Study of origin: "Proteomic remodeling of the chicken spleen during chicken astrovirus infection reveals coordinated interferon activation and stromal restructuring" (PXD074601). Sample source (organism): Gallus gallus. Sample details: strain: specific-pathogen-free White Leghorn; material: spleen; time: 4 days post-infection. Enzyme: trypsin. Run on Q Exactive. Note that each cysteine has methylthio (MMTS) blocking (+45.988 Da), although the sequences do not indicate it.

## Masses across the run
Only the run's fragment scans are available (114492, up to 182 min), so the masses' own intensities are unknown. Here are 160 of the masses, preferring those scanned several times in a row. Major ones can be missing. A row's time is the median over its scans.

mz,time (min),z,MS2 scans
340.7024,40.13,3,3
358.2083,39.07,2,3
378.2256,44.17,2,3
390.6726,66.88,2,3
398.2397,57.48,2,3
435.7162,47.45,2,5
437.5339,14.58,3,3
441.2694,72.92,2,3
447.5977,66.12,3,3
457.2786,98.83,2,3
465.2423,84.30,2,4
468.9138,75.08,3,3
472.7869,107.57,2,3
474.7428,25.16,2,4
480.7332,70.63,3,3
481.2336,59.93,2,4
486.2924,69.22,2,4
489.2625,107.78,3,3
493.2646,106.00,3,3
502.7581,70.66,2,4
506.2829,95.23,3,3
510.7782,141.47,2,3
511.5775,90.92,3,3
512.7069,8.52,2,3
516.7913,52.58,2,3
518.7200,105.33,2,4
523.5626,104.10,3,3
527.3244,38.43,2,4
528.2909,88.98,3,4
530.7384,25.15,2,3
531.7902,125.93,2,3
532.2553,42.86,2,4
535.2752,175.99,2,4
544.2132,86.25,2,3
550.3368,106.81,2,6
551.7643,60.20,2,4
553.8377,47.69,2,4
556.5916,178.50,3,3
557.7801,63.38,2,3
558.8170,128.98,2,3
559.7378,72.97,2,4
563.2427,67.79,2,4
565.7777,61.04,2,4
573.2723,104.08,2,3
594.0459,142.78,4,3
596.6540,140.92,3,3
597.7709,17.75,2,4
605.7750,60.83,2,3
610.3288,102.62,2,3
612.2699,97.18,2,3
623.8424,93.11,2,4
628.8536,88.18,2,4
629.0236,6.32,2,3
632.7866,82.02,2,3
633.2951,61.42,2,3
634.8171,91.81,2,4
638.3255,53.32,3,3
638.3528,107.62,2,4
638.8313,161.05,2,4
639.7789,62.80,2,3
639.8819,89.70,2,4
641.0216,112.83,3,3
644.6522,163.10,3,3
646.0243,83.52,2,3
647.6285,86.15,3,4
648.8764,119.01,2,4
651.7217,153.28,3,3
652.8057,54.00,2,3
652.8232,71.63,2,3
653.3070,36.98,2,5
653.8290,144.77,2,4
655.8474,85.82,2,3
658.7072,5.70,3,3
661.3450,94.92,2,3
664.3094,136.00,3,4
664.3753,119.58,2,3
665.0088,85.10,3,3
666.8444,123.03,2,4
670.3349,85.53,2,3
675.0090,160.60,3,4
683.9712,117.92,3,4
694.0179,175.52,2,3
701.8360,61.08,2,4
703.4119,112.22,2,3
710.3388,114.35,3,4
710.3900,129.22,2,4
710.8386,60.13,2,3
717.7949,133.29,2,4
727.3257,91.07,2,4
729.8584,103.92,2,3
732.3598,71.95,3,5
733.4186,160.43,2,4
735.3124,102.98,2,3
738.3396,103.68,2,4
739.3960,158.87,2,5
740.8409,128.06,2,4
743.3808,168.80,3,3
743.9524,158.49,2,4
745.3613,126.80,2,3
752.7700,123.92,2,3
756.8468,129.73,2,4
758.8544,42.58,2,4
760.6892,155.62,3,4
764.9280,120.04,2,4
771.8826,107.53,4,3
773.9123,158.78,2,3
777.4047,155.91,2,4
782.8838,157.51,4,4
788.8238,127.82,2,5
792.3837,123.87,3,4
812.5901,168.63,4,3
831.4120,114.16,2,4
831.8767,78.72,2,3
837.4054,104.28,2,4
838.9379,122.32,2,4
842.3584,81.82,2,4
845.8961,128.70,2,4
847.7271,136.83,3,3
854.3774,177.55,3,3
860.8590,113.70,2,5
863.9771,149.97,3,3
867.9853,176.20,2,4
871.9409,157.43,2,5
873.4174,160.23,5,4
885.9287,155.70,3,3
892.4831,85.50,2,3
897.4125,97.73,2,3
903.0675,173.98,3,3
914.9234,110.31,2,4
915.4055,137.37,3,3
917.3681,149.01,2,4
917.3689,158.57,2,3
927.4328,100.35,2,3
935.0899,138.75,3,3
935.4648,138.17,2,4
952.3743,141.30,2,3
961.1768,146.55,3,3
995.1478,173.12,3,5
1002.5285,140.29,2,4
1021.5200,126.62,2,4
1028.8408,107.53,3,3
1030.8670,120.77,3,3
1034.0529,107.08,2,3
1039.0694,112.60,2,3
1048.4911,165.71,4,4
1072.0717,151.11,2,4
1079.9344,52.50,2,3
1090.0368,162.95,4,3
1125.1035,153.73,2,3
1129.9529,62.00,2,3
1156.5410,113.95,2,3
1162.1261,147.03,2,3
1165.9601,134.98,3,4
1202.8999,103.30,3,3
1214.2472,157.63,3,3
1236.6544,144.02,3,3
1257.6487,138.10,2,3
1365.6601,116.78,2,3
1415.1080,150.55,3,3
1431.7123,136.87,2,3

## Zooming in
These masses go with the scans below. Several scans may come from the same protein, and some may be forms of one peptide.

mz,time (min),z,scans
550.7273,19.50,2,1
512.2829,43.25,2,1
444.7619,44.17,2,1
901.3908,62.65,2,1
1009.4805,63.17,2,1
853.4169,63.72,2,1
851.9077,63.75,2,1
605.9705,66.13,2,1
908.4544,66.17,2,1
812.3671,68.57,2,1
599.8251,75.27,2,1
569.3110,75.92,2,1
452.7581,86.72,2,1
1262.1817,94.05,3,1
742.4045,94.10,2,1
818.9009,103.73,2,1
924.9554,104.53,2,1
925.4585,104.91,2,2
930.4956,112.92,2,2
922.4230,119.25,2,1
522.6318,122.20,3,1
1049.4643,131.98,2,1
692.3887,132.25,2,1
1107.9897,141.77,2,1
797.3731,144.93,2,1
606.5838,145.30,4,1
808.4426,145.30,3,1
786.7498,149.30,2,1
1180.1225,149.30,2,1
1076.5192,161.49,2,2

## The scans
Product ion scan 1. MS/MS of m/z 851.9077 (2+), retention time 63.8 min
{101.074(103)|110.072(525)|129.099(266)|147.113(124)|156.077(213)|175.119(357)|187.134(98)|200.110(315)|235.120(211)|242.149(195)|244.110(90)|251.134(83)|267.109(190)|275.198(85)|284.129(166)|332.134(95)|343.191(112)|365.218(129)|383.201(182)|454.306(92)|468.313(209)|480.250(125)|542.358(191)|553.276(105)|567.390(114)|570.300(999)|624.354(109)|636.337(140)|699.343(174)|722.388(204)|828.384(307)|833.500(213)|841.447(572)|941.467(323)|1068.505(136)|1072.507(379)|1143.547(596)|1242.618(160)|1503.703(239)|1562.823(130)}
Sequence: AQSSSVAMLEEPPSNR - very strong
Identified fragments: 570.300 (y5), 1143.547 (y10), 1072.507 (y9), 175.119 (y1), 941.467 (y8), 828.384 (y7), 1503.703 (y14), 699.343 (y6), 1242.618 (y11), 553.276 (y5-NH3)

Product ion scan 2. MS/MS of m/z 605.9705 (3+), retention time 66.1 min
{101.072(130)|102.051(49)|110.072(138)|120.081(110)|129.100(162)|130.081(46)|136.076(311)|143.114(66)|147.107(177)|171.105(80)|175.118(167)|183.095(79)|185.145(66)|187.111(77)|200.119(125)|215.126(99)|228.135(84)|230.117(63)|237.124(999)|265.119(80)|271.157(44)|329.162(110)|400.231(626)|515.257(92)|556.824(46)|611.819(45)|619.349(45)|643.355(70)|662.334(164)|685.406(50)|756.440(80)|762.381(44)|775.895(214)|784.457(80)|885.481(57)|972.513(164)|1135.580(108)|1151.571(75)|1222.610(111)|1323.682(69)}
Sequence: TYGGITSYSELKDPQR with an M+1 precursor - very strong
Identified fragments: 237.124 (a2), 400.231 (y3), 136.076 (Y immonium), 775.895 (y14 2+), 175.118 (y1), 662.334 (y11 2+), 972.513 (y8), 101.072 (Q immonium), 1222.610 (y10), 1135.580 (y9), 515.257 (y4), 228.135 (internal GGI), 265.119 (b2), 756.440 (y6), 643.355 (y5), 885.481 (y7)

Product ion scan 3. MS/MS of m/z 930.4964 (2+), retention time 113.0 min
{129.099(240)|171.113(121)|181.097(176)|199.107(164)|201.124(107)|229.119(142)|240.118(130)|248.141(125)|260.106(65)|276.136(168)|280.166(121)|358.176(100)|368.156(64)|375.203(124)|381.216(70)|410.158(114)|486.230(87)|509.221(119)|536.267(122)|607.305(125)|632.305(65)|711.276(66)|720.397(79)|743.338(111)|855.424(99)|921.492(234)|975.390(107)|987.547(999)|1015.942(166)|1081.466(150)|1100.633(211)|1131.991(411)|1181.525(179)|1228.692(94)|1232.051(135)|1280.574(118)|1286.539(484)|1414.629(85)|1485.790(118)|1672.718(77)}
Sequence: QFVEQQLPGLLASTGSGK - strong
Identified fragments: 987.547 (y11), 921.492 (parent-H2O 2+), 1100.633 (y12), 276.136 (b2), 229.119 (internal VE), 607.305 (y7), 248.141 (a2), 375.203 (b3), 536.267 (y6), 171.113 (internal GL), 1485.790 (y15), 743.338 (b6-NH3), 201.124 (internal VE-CO), 358.176 (b3-NH3), 1228.692 (y13), 486.230 (b4-H2O), 720.397 (y8), 632.305 (b5)

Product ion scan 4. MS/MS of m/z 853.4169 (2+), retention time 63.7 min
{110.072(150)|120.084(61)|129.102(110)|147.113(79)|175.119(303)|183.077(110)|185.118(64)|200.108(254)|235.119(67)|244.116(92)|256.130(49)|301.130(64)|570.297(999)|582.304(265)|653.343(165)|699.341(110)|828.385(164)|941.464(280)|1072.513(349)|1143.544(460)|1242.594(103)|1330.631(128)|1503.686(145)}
Sequence: AQSSSVAMLEEPPSNR with an M+3 precursor - strong
Identified fragments: 570.297 (y5), 1143.544 (y10), 1072.513 (y9), 175.119 (y1), 941.464 (y8), 828.385 (y7), 1503.686 (y14), 699.341 (y6), 183.077 (b2-NH3), 1242.594 (y11)

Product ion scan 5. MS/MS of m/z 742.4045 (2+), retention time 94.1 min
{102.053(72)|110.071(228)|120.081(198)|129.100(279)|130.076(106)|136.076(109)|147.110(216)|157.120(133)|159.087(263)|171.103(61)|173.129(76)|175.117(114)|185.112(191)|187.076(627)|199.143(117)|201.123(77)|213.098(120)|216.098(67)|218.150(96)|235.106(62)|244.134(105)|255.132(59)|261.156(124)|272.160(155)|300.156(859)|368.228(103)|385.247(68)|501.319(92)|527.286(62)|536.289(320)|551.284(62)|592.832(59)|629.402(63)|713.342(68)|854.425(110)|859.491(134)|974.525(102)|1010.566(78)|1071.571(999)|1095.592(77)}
Sequence: GELLPDTEQGLIAK - very strong
Identified fragments: 1071.571 (y10), 300.156 (b3), 536.289 (y10 2+), 147.110 (y1), 272.160 (a3), 859.491 (y8), 974.525 (y9), 218.150 (y2), 201.123 (y2-NH3), 629.402 (y6), 527.286 (y10-H2O 2+), 592.832 (y11 2+)

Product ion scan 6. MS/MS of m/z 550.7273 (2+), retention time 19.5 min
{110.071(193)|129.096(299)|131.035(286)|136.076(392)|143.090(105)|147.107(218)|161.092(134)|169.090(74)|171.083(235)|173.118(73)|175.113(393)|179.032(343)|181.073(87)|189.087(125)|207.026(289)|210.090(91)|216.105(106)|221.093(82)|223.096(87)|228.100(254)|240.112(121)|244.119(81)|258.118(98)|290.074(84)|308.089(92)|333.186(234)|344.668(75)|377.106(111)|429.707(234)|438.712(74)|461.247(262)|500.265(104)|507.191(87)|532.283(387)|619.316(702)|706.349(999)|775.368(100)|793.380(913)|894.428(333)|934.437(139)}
Sequence: GCTSSSAQSAR - very strong
Identified fragments: 706.349 (y7), 793.380 (y8), 619.316 (y6), 532.283 (y5), 179.032 (a2), 894.428 (y9), 207.026 (b2), 461.247 (y4), 333.186 (y3), 161.092 (internal TS-CO), 189.087 (internal TS), 775.368 (y8-H2O), 438.712 (y9-H2O 2+)

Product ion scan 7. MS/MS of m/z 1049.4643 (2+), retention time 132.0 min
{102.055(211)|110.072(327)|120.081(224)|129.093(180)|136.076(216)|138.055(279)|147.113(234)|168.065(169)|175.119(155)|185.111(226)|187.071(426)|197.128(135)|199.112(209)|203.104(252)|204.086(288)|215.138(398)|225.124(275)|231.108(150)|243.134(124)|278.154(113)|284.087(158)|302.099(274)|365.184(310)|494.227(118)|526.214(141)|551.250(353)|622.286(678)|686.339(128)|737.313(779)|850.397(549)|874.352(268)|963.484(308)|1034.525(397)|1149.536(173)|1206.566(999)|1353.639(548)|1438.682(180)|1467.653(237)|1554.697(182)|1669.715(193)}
Sequence: ELGEDSNFGDALLDAGESMK - very strong
Identified fragments: 1206.566 (y12), 737.313 (y7), 622.286 (y6), 850.397 (y8), 1353.639 (y13), 187.071 (internal GE), 215.138 (a2), 1034.525 (y10), 551.250 (y5), 365.184 (y3), 963.484 (y9), 225.124 (b2-H2O), 302.099 (internal GED), 874.352 (b8-H2O), 147.113 (y1), 120.081 (F immonium), 102.055 (a1), 1669.715 (y16), 1554.697 (y15), 1149.536 (y11), 284.087 (internal GED-H2O), 526.214 (b5-H2O), 243.134 (b2), 494.227 (y4), 278.154 (y2)

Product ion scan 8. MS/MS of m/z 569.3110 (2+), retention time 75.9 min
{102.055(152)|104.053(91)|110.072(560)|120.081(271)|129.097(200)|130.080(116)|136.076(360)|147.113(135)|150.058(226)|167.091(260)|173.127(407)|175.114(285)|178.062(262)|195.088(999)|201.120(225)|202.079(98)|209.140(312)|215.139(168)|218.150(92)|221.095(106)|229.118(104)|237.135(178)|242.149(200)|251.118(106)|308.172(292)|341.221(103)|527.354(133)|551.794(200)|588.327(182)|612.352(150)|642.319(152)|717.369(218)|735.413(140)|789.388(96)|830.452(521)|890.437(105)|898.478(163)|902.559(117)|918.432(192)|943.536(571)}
Sequence: GHLLEWVQR - very strong
Identified fragments: 195.088 (b2), 943.536 (y7), 110.072 (H immonium), 830.452 (y6), 308.172 (b3), 167.091 (a2), 717.369 (y5), 588.327 (y4), 102.055 (E immonium)

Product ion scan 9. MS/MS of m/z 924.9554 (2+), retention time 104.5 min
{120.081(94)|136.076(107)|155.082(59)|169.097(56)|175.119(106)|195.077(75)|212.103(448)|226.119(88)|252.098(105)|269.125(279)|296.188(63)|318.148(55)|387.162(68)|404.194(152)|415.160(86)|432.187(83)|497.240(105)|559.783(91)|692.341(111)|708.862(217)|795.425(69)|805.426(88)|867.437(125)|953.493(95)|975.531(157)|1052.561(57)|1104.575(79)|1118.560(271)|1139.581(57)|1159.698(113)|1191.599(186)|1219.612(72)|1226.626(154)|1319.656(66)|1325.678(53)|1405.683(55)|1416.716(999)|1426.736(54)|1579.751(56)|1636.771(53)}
Sequence: NPGYPQSEGLLGESMIR with an M+1 precursor - very strong
Identified fragments: 1416.716 (y13), 212.103 (b2), 269.125 (b3), 708.862 (y13 2+), 1191.599 (y11), 975.531 (y9), 404.194 (a4), 867.437 (y16 2+), 692.341 (y6), 136.076 (Y immonium), 175.119 (y1), 252.098 (b3-NH3), 226.119 (internal PQ), 805.426 (y7), 415.160 (b4-NH3), 432.187 (b4), 1104.575 (y10), 195.077 (b2-NH3), 1319.656 (y12), 155.082 (internal PG), 318.148 (internal PGY)

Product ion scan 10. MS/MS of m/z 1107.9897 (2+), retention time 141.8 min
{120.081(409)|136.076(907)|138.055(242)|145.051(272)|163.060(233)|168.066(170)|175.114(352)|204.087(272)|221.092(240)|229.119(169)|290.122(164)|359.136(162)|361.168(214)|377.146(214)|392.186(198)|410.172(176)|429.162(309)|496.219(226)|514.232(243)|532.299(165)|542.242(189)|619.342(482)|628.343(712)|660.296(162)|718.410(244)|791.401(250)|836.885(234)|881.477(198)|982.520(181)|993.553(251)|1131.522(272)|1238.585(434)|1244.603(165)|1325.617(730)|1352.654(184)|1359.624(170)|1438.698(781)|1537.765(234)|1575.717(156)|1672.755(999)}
Sequence: YGSSFPTDDLCTYVSSANIK with an M+1 precursor - very strong
Identified fragments: 1672.755 (y15), 136.076 (Y immonium), 619.342 (y6), 120.081 (F immonium), 429.162 (internal PTDD), 1131.522 (y10), 718.410 (y7), 221.092 (b2), 836.885 (y15 2+), 377.146 (b4-H2O), 881.477 (y8), 982.520 (y9), 1359.624 (y12), 229.119 (internal DL), 1244.603 (y11), 1575.717 (y14)

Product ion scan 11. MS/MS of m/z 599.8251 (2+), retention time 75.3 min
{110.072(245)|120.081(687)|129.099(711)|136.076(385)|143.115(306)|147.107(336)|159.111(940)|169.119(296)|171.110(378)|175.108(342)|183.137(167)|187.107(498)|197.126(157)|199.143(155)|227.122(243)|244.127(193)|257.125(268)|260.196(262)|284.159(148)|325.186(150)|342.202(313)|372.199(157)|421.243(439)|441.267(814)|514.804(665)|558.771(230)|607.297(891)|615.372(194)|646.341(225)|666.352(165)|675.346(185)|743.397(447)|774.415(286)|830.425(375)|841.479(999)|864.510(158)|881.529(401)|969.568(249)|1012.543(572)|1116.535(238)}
Sequence: SVGNPEVDLIR - strong
Identified fragments: 841.479 (y7), 159.111 (a2), 441.267 (internal VDLI), 1012.543 (y9), 187.107 (b2), 421.243 (y7 2+), 342.202 (internal DLI), 615.372 (y5), 244.127 (b3)

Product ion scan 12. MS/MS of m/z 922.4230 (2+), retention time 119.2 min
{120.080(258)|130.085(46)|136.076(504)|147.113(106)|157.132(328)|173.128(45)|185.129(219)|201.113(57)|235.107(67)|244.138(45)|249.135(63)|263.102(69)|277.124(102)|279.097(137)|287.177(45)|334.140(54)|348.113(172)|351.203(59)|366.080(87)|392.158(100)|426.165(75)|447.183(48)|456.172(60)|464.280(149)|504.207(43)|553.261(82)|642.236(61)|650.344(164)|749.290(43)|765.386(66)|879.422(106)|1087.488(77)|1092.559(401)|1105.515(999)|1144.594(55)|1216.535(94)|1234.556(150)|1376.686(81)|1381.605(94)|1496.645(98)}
Sequence: ALYDFEPENDGELGFK - very strong
Identified fragments: 1105.515 (y10), 136.076 (Y immonium), 157.132 (a2), 120.080 (F immonium), 185.129 (b2), 650.344 (y6), 1234.556 (y11), 464.280 (y4), 279.097 (internal YD), 147.113 (y1), 879.422 (y8), 1496.645 (y13), 1216.535 (y11-H2O), 1381.605 (y12), 553.261 (y10 2+), 1087.488 (y10-H2O), 426.165 (internal YDF), 263.102 (internal DF), 235.107 (internal DF-CO), 765.386 (y7), 642.236 (internal PENDGE), 456.172 (internal PEND), 351.203 (y3), 130.085 (y1-NH3)

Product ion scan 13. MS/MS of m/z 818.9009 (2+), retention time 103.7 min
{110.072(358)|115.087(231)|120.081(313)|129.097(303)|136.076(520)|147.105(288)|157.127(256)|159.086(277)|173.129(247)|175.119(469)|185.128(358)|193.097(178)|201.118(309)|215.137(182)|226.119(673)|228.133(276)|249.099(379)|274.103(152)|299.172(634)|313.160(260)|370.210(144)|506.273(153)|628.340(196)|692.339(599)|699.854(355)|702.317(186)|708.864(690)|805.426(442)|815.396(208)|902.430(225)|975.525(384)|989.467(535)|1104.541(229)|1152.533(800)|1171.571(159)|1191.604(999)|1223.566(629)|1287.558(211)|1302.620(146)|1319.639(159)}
Sequence: GYPQSEGLLGESMIR - very strong
Identified fragments: 1191.604 (y11), 708.864 (y13 2+), 692.339 (y6), 136.076 (Y immonium), 175.119 (y1), 805.426 (y7), 975.525 (y9), 699.854 (y13-H2O 2+), 193.097 (a2), 1319.639 (y12), 506.273 (y4), 274.103 (internal SEG), 1302.620 (y12-NH3)

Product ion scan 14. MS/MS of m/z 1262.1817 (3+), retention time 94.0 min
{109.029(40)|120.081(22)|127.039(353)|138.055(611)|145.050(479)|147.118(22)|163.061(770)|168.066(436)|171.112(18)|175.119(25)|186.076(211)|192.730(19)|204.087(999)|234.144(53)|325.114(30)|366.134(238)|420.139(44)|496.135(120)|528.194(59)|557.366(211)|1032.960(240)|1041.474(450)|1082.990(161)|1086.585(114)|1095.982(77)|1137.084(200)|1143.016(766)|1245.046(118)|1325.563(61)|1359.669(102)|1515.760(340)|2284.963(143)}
Sequence: TCNMIN(HexNAc2Hex8)GTDGTSFHPLISK - strong
Identified fragments: 204.087 (oxonium HexNAc), 1143.016 (Y1 2+), 138.055 (oxonium HexNAc fragment), 1041.474 (Y0 2+), 168.066 (oxonium HexNAc-2H2O), 366.134 (oxonium HexHexNAc), 186.076 (oxonium HexNAc-H2O), 557.366 (y5), 496.135 (b4), 1086.585 (y10), 1359.669 (y13), 1325.563 (Y3 2+), 528.194 (oxonium Hex2HexNAc), 234.144 (y2), 120.081 (F immonium)

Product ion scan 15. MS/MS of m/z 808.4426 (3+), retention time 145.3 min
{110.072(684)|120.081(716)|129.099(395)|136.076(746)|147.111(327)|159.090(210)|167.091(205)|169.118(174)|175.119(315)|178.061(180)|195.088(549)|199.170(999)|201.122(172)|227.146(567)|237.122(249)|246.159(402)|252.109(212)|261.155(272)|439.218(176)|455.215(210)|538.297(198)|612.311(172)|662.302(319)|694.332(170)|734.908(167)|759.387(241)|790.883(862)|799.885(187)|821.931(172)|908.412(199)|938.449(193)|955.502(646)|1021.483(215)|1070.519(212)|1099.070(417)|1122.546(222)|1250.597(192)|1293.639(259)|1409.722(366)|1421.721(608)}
Sequence: LLSTIHVLHPEIDPVFGFFNK - strong
Identified fragments: 120.081 (F immonium), 110.072 (H immonium), 955.502 (y8), 1099.070 (y19 2+), 1409.722 (y12), 147.111 (y1), 261.155 (y2), 759.387 (y6), 1070.519 (y9), 455.215 (internal PEID), 612.311 (y5), 734.908 (b13 2+)

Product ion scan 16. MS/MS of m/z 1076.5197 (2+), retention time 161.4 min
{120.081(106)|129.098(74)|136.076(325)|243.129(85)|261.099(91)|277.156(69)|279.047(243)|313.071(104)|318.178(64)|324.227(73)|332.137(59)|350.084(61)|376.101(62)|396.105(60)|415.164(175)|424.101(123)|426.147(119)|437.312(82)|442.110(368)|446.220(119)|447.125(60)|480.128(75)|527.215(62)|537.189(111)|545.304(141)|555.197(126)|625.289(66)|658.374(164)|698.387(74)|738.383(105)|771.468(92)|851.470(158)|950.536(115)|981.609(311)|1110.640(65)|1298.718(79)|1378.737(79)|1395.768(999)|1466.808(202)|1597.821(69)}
Sequence: ECYLMAPGMEPLLLVQGNK - very strong
Identified fragments: 1395.768 (y13), 442.110 (b3), 136.076 (Y immonium), 981.609 (y9), 279.047 (b2), 1466.808 (y14), 415.164 (internal PGME), 545.304 (y5), 555.197 (b4), 424.101 (b3-H2O), 537.189 (b4-H2O), 771.468 (y7), 437.312 (internal PLLL), 1378.737 (y13-NH3), 1298.718 (y12), 698.387 (y13 2+), 324.227 (internal PLL), 277.156 (internal YL), 318.178 (y3)

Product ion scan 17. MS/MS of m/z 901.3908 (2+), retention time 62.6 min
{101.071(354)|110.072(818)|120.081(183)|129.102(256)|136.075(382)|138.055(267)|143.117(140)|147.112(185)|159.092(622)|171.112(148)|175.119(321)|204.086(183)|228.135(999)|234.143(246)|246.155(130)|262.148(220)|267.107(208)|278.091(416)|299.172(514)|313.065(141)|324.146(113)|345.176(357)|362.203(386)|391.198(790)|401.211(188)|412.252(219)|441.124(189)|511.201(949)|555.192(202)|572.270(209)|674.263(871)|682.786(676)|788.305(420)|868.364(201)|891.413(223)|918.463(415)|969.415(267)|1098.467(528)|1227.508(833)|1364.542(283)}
Sequence: FTWHEETANEYESR with an M+3 precursor - very strong
Identified fragments: 674.263 (y11-NH3 2+), 1227.508 (y10), 110.072 (H immonium), 391.198 (y3), 682.786 (y11 2+), 159.092 (W immonium), 1098.467 (y9), 136.075 (Y immonium), 175.119 (y1), 969.415 (y8), 262.148 (y2), 572.270 (b4), 267.107 (internal HE), 868.364 (y7), 120.081 (F immonium), 324.146 (internal WH)

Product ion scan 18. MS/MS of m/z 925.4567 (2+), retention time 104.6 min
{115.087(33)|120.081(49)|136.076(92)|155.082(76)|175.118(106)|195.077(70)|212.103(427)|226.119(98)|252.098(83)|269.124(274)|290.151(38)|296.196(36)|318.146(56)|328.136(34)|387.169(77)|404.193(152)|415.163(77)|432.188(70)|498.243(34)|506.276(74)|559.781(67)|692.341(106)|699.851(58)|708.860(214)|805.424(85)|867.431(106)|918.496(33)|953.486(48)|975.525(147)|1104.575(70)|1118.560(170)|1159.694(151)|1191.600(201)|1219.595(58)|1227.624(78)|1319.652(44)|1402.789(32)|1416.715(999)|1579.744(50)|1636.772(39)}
Sequence: NPGYPQSEGLLGESMIR with an M+2 precursor - very strong
Identified fragments: 1416.715 (y13), 212.103 (b2), 269.124 (b3), 708.860 (y13 2+), 1191.600 (y11), 404.193 (a4), 975.525 (y9), 692.341 (y6), 175.118 (y1), 867.431 (y16 2+), 226.119 (internal PQ), 136.076 (Y immonium), 805.424 (y7), 252.098 (b3-NH3), 415.163 (b4-NH3), 155.082 (internal PG), 506.276 (y4), 1104.575 (y10), 432.188 (b4), 195.077 (b2-NH3), 699.851 (y13-H2O 2+), 318.146 (internal PGY), 1319.652 (y12), 918.496 (y8)

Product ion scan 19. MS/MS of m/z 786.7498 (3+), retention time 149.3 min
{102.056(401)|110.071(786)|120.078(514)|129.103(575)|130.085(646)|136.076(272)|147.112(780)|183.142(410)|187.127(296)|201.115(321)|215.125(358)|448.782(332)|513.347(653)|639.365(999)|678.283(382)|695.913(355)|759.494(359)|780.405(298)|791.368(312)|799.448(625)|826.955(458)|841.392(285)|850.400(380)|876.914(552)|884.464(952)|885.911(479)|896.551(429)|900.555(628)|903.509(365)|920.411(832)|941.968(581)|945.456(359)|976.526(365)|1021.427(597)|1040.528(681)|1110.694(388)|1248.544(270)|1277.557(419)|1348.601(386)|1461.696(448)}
Sequence: RYNEDLELEDAIHTAILTLK with an M+1 precursor - strong
Identified fragments: 920.411 (b7), 110.071 (H immonium), 147.112 (y1), 1040.528 (b18-H2O 2+), 130.085 (y1-NH3), 129.103 (y1-H2O), 876.914 (b15-H2O 2+), 885.911 (b15 2+), 1461.696 (b12), 896.551 (y8), 1277.557 (b10), 102.056 (E immonium), 1348.601 (b11), 678.283 (b5), 850.400 (b14 2+), 759.494 (y7), 448.782 (y8 2+), 791.368 (b6), 780.405 (parent-H2O 3+), 841.392 (b14-H2O 2+), 136.076 (Y immonium)

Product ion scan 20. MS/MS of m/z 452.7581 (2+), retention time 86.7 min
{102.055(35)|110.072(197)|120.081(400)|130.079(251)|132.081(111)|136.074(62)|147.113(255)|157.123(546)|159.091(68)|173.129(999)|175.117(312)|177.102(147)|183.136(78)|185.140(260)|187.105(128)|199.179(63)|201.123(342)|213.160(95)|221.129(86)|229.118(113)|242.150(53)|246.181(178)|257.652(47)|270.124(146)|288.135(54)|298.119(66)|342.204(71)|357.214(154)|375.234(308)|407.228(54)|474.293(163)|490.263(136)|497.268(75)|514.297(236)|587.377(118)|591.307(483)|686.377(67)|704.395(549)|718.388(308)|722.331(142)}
Sequence: SLLTDLSR - very strong
Identified fragments: 173.129 (a2), 704.395 (y6), 591.307 (y5), 201.123 (b2), 175.117 (y1), 375.234 (y3), 490.263 (y4), 229.118 (internal DL), 686.377 (y6-H2O)

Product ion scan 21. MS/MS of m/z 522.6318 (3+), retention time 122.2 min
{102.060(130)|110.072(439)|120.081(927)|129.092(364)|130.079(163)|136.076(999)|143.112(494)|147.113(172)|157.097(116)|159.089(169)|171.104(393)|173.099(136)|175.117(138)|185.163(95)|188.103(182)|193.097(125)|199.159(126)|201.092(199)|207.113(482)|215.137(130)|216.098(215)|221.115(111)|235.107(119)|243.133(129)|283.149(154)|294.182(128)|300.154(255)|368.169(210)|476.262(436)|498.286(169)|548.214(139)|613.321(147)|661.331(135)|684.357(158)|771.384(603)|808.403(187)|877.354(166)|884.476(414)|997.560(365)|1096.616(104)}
Sequence: VGLEAVLLSAHPGFR - very strong
Identified fragments: 120.081 (F immonium), 771.384 (y7), 110.072 (H immonium), 476.262 (y4), 884.476 (y8), 997.560 (y9), 300.154 (internal GLE), 684.357 (y6), 613.321 (y5), 175.117 (y1), 157.097 (b2)

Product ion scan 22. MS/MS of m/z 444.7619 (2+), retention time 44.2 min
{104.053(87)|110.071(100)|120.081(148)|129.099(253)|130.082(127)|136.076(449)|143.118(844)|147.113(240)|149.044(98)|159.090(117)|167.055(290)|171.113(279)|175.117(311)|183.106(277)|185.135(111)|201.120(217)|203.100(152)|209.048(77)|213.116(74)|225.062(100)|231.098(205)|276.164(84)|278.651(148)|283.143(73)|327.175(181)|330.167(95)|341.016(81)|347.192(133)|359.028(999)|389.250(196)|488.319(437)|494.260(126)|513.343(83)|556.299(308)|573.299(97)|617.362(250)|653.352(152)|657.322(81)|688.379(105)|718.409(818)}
Sequence: AVTEVLTR - very strong
Identified fragments: 143.118 (a2), 718.409 (y6), 488.319 (y4), 175.117 (y1), 171.113 (b2), 617.362 (y5), 389.250 (y3), 330.167 (internal VTE), 276.164 (y2)

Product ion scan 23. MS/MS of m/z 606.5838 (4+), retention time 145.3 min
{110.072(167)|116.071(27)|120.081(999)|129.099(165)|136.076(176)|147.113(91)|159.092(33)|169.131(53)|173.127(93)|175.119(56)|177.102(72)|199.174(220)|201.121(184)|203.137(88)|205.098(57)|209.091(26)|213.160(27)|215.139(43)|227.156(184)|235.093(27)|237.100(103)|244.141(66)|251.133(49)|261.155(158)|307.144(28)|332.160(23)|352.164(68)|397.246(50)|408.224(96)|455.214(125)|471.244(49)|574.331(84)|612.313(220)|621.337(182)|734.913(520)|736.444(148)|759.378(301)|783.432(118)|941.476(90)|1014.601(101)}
Same neutral mass as scan 15, in a different charge state and at about the same time. The peaks in common include scan 15's b13 2+, y1, y2, y5 and y6.
Sequence: LLSTIHVLHPEIDPVFGFFNK - strong
Identified fragments: 120.081 (F immonium), 734.913 (b13 2+), 759.378 (y6), 612.313 (y5), 201.121 (internal LS), 110.072 (H immonium), 261.155 (y2), 455.214 (internal PEID), 783.432 (b14 2+), 1014.601 (b9), 408.224 (y3), 173.127 (internal LS-CO), 147.113 (y1), 177.102 (internal FG-CO), 352.164 (internal FGF), 205.098 (internal FG), 397.246 (b4-H2O), 215.139 (internal TI), 213.160 (internal VL)

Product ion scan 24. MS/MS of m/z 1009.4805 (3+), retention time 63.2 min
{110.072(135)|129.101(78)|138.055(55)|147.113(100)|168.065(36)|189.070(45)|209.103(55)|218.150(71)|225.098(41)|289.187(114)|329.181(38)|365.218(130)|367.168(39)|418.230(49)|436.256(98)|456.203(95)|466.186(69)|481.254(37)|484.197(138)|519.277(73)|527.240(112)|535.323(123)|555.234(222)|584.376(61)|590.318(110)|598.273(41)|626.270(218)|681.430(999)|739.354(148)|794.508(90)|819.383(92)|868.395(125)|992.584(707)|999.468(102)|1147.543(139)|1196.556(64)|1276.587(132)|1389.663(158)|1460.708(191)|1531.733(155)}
Sequence: unknown

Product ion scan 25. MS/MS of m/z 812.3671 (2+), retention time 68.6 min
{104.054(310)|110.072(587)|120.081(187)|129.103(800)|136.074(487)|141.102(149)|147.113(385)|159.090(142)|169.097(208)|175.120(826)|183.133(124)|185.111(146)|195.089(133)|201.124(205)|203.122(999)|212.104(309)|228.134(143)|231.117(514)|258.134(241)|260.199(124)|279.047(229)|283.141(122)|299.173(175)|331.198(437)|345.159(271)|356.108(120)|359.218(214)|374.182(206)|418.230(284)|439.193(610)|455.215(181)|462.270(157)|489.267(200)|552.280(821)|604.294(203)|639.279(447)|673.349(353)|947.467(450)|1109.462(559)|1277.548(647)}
Sequence: MVNPACQEVDASPSK with an M+2 precursor - strong
Identified fragments: 203.122 (a2), 129.103 (y1-H2O), 1277.548 (y12), 1109.462 (y10), 231.117 (b2), 639.279 (y12 2+), 331.198 (y3), 147.113 (y1), 104.054 (M immonium), 418.230 (y4), 345.159 (b3), 604.294 (y6), 489.267 (y5), 283.141 (internal NPA)

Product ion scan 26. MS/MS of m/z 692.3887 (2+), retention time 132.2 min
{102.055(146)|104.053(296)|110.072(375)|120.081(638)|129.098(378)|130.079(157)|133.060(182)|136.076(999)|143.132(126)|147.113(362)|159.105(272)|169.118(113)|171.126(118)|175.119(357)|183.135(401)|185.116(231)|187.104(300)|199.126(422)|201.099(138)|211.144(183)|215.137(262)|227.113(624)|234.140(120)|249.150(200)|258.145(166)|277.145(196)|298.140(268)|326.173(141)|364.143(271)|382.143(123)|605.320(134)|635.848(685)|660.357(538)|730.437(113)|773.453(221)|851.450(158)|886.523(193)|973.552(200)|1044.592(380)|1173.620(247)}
Sequence: IPEAGSVLDILEK - very strong
Identified fragments: 635.848 (y12 2+), 1044.592 (y10), 147.113 (y1), 298.140 (internal PEA), 973.552 (y9), 211.144 (b2), 258.145 (y2-H2O), 102.055 (E immonium), 730.437 (y6)

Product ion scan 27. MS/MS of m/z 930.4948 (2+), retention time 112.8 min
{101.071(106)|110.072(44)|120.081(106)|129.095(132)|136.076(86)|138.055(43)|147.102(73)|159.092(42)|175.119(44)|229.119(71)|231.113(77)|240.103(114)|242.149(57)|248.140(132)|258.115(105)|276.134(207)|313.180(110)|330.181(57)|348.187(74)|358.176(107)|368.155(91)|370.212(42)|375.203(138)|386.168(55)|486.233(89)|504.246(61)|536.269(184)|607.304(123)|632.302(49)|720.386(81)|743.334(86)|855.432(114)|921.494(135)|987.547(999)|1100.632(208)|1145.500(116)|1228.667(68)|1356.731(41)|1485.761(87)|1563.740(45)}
The same precursor as scan 3 and at about the same time. The peaks in common include scan 3's b2, b3, b5, y6, y7, y8, y11 and y12.
Sequence: QFVEQQLPGLLASTGSGK - very strong
Identified fragments: 987.547 (y11), 1100.632 (y12), 276.134 (b2), 536.269 (y6), 375.203 (b3), 921.494 (parent-H2O 2+), 248.140 (a2), 607.304 (y7), 855.432 (b7-H2O), 358.176 (b3-NH3), 120.081 (F immonium), 101.071 (a1), 368.155 (internal EQQ-H2O), 486.233 (b4-H2O), 743.334 (b6-NH3), 720.386 (y8), 348.187 (y4), 229.119 (internal VE), 504.246 (b4), 330.181 (y4-H2O), 242.149 (internal QL), 386.168 (internal EQQ), 632.302 (b5), 1356.731 (y14)

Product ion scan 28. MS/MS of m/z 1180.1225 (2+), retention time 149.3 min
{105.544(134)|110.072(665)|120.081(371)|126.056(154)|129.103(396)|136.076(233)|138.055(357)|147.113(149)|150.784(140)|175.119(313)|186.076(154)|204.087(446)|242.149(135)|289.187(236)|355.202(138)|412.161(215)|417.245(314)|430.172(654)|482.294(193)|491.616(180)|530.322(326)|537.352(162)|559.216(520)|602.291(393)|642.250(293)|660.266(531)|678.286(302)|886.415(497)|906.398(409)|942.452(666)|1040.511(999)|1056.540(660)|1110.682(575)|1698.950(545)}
Sequence: EYHETFVDINPLTGLVLQAAK with an M+1 precursor - strong
Identified fragments: 110.072 (H immonium), 430.172 (b3), 1110.682 (y11), 660.266 (b5), 559.216 (b4), 906.398 (b7), 129.103 (y1-H2O), 120.081 (F immonium), 530.322 (y5), 417.245 (y4), 642.250 (b5-H2O), 289.187 (y3), 136.076 (Y immonium), 412.161 (b3-H2O), 482.294 (internal PLTGL), 147.113 (y1), 242.149 (internal LQ)

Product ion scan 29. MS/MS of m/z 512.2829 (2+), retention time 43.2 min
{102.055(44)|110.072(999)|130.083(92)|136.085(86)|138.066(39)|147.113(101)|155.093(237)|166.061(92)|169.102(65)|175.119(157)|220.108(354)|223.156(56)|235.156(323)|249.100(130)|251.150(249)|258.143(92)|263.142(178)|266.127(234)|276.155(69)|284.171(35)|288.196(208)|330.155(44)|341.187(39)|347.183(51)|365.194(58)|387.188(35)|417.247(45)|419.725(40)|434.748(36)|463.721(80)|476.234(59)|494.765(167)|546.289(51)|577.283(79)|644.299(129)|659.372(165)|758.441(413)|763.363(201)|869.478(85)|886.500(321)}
Sequence: HQVLEELR - very strong
Identified fragments: 110.072 (H immonium), 758.441 (y6), 886.500 (y7), 266.127 (b2), 659.372 (y5), 175.119 (y1), 249.100 (b2-NH3), 869.478 (y7-NH3), 365.194 (b3), 347.183 (b3-H2O), 546.289 (y4), 417.247 (y3), 102.055 (E immonium), 434.748 (y7-H2O 2+)

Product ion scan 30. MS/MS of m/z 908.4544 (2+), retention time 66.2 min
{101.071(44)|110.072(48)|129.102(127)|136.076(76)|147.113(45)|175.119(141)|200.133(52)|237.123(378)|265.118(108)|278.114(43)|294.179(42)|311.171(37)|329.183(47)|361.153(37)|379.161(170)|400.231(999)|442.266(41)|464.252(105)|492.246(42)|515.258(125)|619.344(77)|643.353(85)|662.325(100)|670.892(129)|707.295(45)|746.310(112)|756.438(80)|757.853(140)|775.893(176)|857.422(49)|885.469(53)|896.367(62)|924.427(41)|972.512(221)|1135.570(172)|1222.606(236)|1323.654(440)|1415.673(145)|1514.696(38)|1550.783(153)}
Sequence: TYGGITSYSELKDPQR with an M+1 precursor - very strong
Identified fragments: 400.231 (y3), 1323.654 (y11), 237.123 (a2), 1222.606 (y10), 972.512 (y8), 775.893 (y14 2+), 1135.570 (y9), 379.161 (b4), 1550.783 (y14), 1415.673 (b13), 175.119 (y1), 515.258 (y4), 265.118 (b2), 464.252 (a5), 662.325 (y11 2+), 643.353 (y5), 756.438 (y6), 136.076 (Y immonium), 857.422 (y15 2+), 329.183 (internal GGIT), 101.071 (Q immonium), 278.114 (internal YGG), 492.246 (b5), 361.153 (b4-H2O)

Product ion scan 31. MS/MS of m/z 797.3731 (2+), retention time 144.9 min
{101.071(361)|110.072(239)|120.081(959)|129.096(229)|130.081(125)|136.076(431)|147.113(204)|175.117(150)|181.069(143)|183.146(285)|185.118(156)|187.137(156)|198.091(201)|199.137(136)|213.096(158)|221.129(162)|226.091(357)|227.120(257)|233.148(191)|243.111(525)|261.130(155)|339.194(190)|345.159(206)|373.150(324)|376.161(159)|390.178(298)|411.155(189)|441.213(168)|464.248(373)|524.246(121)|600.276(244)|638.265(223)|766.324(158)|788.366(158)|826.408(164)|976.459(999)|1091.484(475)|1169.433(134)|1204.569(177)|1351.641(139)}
Sequence: QNFIDPLQNLCDK - very strong
Identified fragments: 976.459 (y8), 120.081 (F immonium), 243.111 (b2), 1091.484 (y9), 101.071 (a1), 373.150 (b3-NH3), 390.178 (b3), 600.276 (b5-H2O), 638.265 (y5), 147.113 (y1), 1204.569 (y10), 788.366 (parent-H2O 2+), 766.324 (y6), 1351.641 (y11)

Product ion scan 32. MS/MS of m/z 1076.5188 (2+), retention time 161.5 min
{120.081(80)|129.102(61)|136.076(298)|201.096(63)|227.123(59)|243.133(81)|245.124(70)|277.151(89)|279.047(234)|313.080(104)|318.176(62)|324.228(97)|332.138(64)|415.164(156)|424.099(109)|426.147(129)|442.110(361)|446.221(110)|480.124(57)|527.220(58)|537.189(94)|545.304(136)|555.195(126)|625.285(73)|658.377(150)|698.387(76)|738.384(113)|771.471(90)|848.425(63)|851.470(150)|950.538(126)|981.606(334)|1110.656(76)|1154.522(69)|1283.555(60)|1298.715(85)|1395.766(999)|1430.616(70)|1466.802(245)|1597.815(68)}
The same precursor as scan 16 and at about the same time. Shared peaks include scan 16's y3, y5, y7, y9, y12, y13, y13 2+ and y14.
Sequence: ECYLMAPGMEPLLLVQGNK - very strong
Identified fragments: 1395.766 (y13), 442.110 (b3), 981.606 (y9), 136.076 (Y immonium), 1466.802 (y14), 279.047 (b2), 415.164 (internal PGME), 545.304 (y5), 555.195 (b4), 424.099 (b3-H2O), 324.228 (internal PLL), 537.189 (b4-H2O), 771.471 (y7), 1298.715 (y12), 1110.656 (y10), 698.387 (y13 2+), 318.176 (y3), 129.102 (y1-H2O)

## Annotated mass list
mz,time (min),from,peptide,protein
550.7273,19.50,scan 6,GCTSSSAQSAR,ENG
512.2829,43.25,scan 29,HQVLEELR,HNMT
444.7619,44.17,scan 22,AVTEVLTR,SH3GL1
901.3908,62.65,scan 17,FTWHEETANEYESR with an M+3 precursor,HNMT
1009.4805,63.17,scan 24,not assigned,-
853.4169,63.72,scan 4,AQSSSVAMLEEPPSNR with an M+3 precursor,ENG
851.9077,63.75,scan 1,AQSSSVAMLEEPPSNR,ENG
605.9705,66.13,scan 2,TYGGITSYSELKDPQR with an M+1 precursor,ENG
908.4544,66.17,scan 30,TYGGITSYSELKDPQR with an M+1 precursor,ENG
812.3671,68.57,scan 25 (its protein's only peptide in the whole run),MVNPACQEVDASPSK with an M+2 precursor,CMPK2 (rests on one peptide)
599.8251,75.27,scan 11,SVGNPEVDLIR,SCARB2
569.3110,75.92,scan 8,GHLLEWVQR,ENG
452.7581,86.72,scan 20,SLLTDLSR,HNMT
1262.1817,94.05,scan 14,TCNMIN(HexNAc2Hex8)GTDGTSFHPLISK,SCARB2
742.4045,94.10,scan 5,GELLPDTEQGLIAK,ENG
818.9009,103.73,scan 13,GYPQSEGLLGESMIR,SH3GL1
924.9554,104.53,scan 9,NPGYPQSEGLLGESMIR with an M+1 precursor,SH3GL1
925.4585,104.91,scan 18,NPGYPQSEGLLGESMIR with an M+2 precursor,SH3GL1
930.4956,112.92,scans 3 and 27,QFVEQQLPGLLASTGSGK,HNMT
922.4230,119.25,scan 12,ALYDFEPENDGELGFK,SH3GL1
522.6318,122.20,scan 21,VGLEAVLLSAHPGFR,GDP-D-glucose phosphorylase 1 (A0A8V0WZD0)
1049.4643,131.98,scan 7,ELGEDSNFGDALLDAGESMK,SH3GL1
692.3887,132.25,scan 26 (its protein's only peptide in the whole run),IPEAGSVLDILEK,CMPK2 (rests on one peptide)
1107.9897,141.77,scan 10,YGSSFPTDDLCTYVSSANIK with an M+1 precursor,HNMT
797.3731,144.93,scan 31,QNFIDPLQNLCDK,SH3GL1
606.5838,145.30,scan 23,LLSTIHVLHPEIDPVFGFFNK,SCARB2
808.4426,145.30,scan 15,LLSTIHVLHPEIDPVFGFFNK,SCARB2
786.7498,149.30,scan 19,RYNEDLELEDAIHTAILTLK with an M+1 precursor,PSMA2
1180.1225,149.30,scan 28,EYHETFVDINPLTGLVLQAAK with an M+1 precursor,SCARB2
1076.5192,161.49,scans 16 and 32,ECYLMAPGMEPLLLVQGNK,ENG

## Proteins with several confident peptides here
- Scans 1, 2, 4, 5, 6, 8, 16, 30 and 32: 6 peptides of Endoglin (ENG, A0A8V1A786). These scans cover residues 301-325, 363-373, 446-459 and 649-683 of its 809 residues.
- Scans 3, 10, 17, 20, 27 and 29: 5 peptides of Histamine N-methyltransferase (HNMT, A0A8V0XW64). These scans cover residues 32-39, 59-76, 138-151, 211-230 and 285-292 of its 317 residues.
- Scans 7, 9, 12, 13, 18, 22 and 31: 6 peptides of Endophilin-A2 (SH3GL1, Q8AXV0). These scans cover residues 46-53, 83-99, 103-122, 137-149 and 312-327 of its 367 residues.
- Scans 11, 14, 15, 23 and 28: 4 peptides of Scavenger receptor class B member 2 (SCARB2, E1BRR6). These scans cover residues 124-134, 184-204, 244-262 and 364-384 of its 481 residues.
- Scans 25 and 26: 2 peptides of UMP-CMP kinase 2, mitochondrial (CMPK2, R4GJC4). These scans cover residues 3-15 and 190-204 of its 221 residues.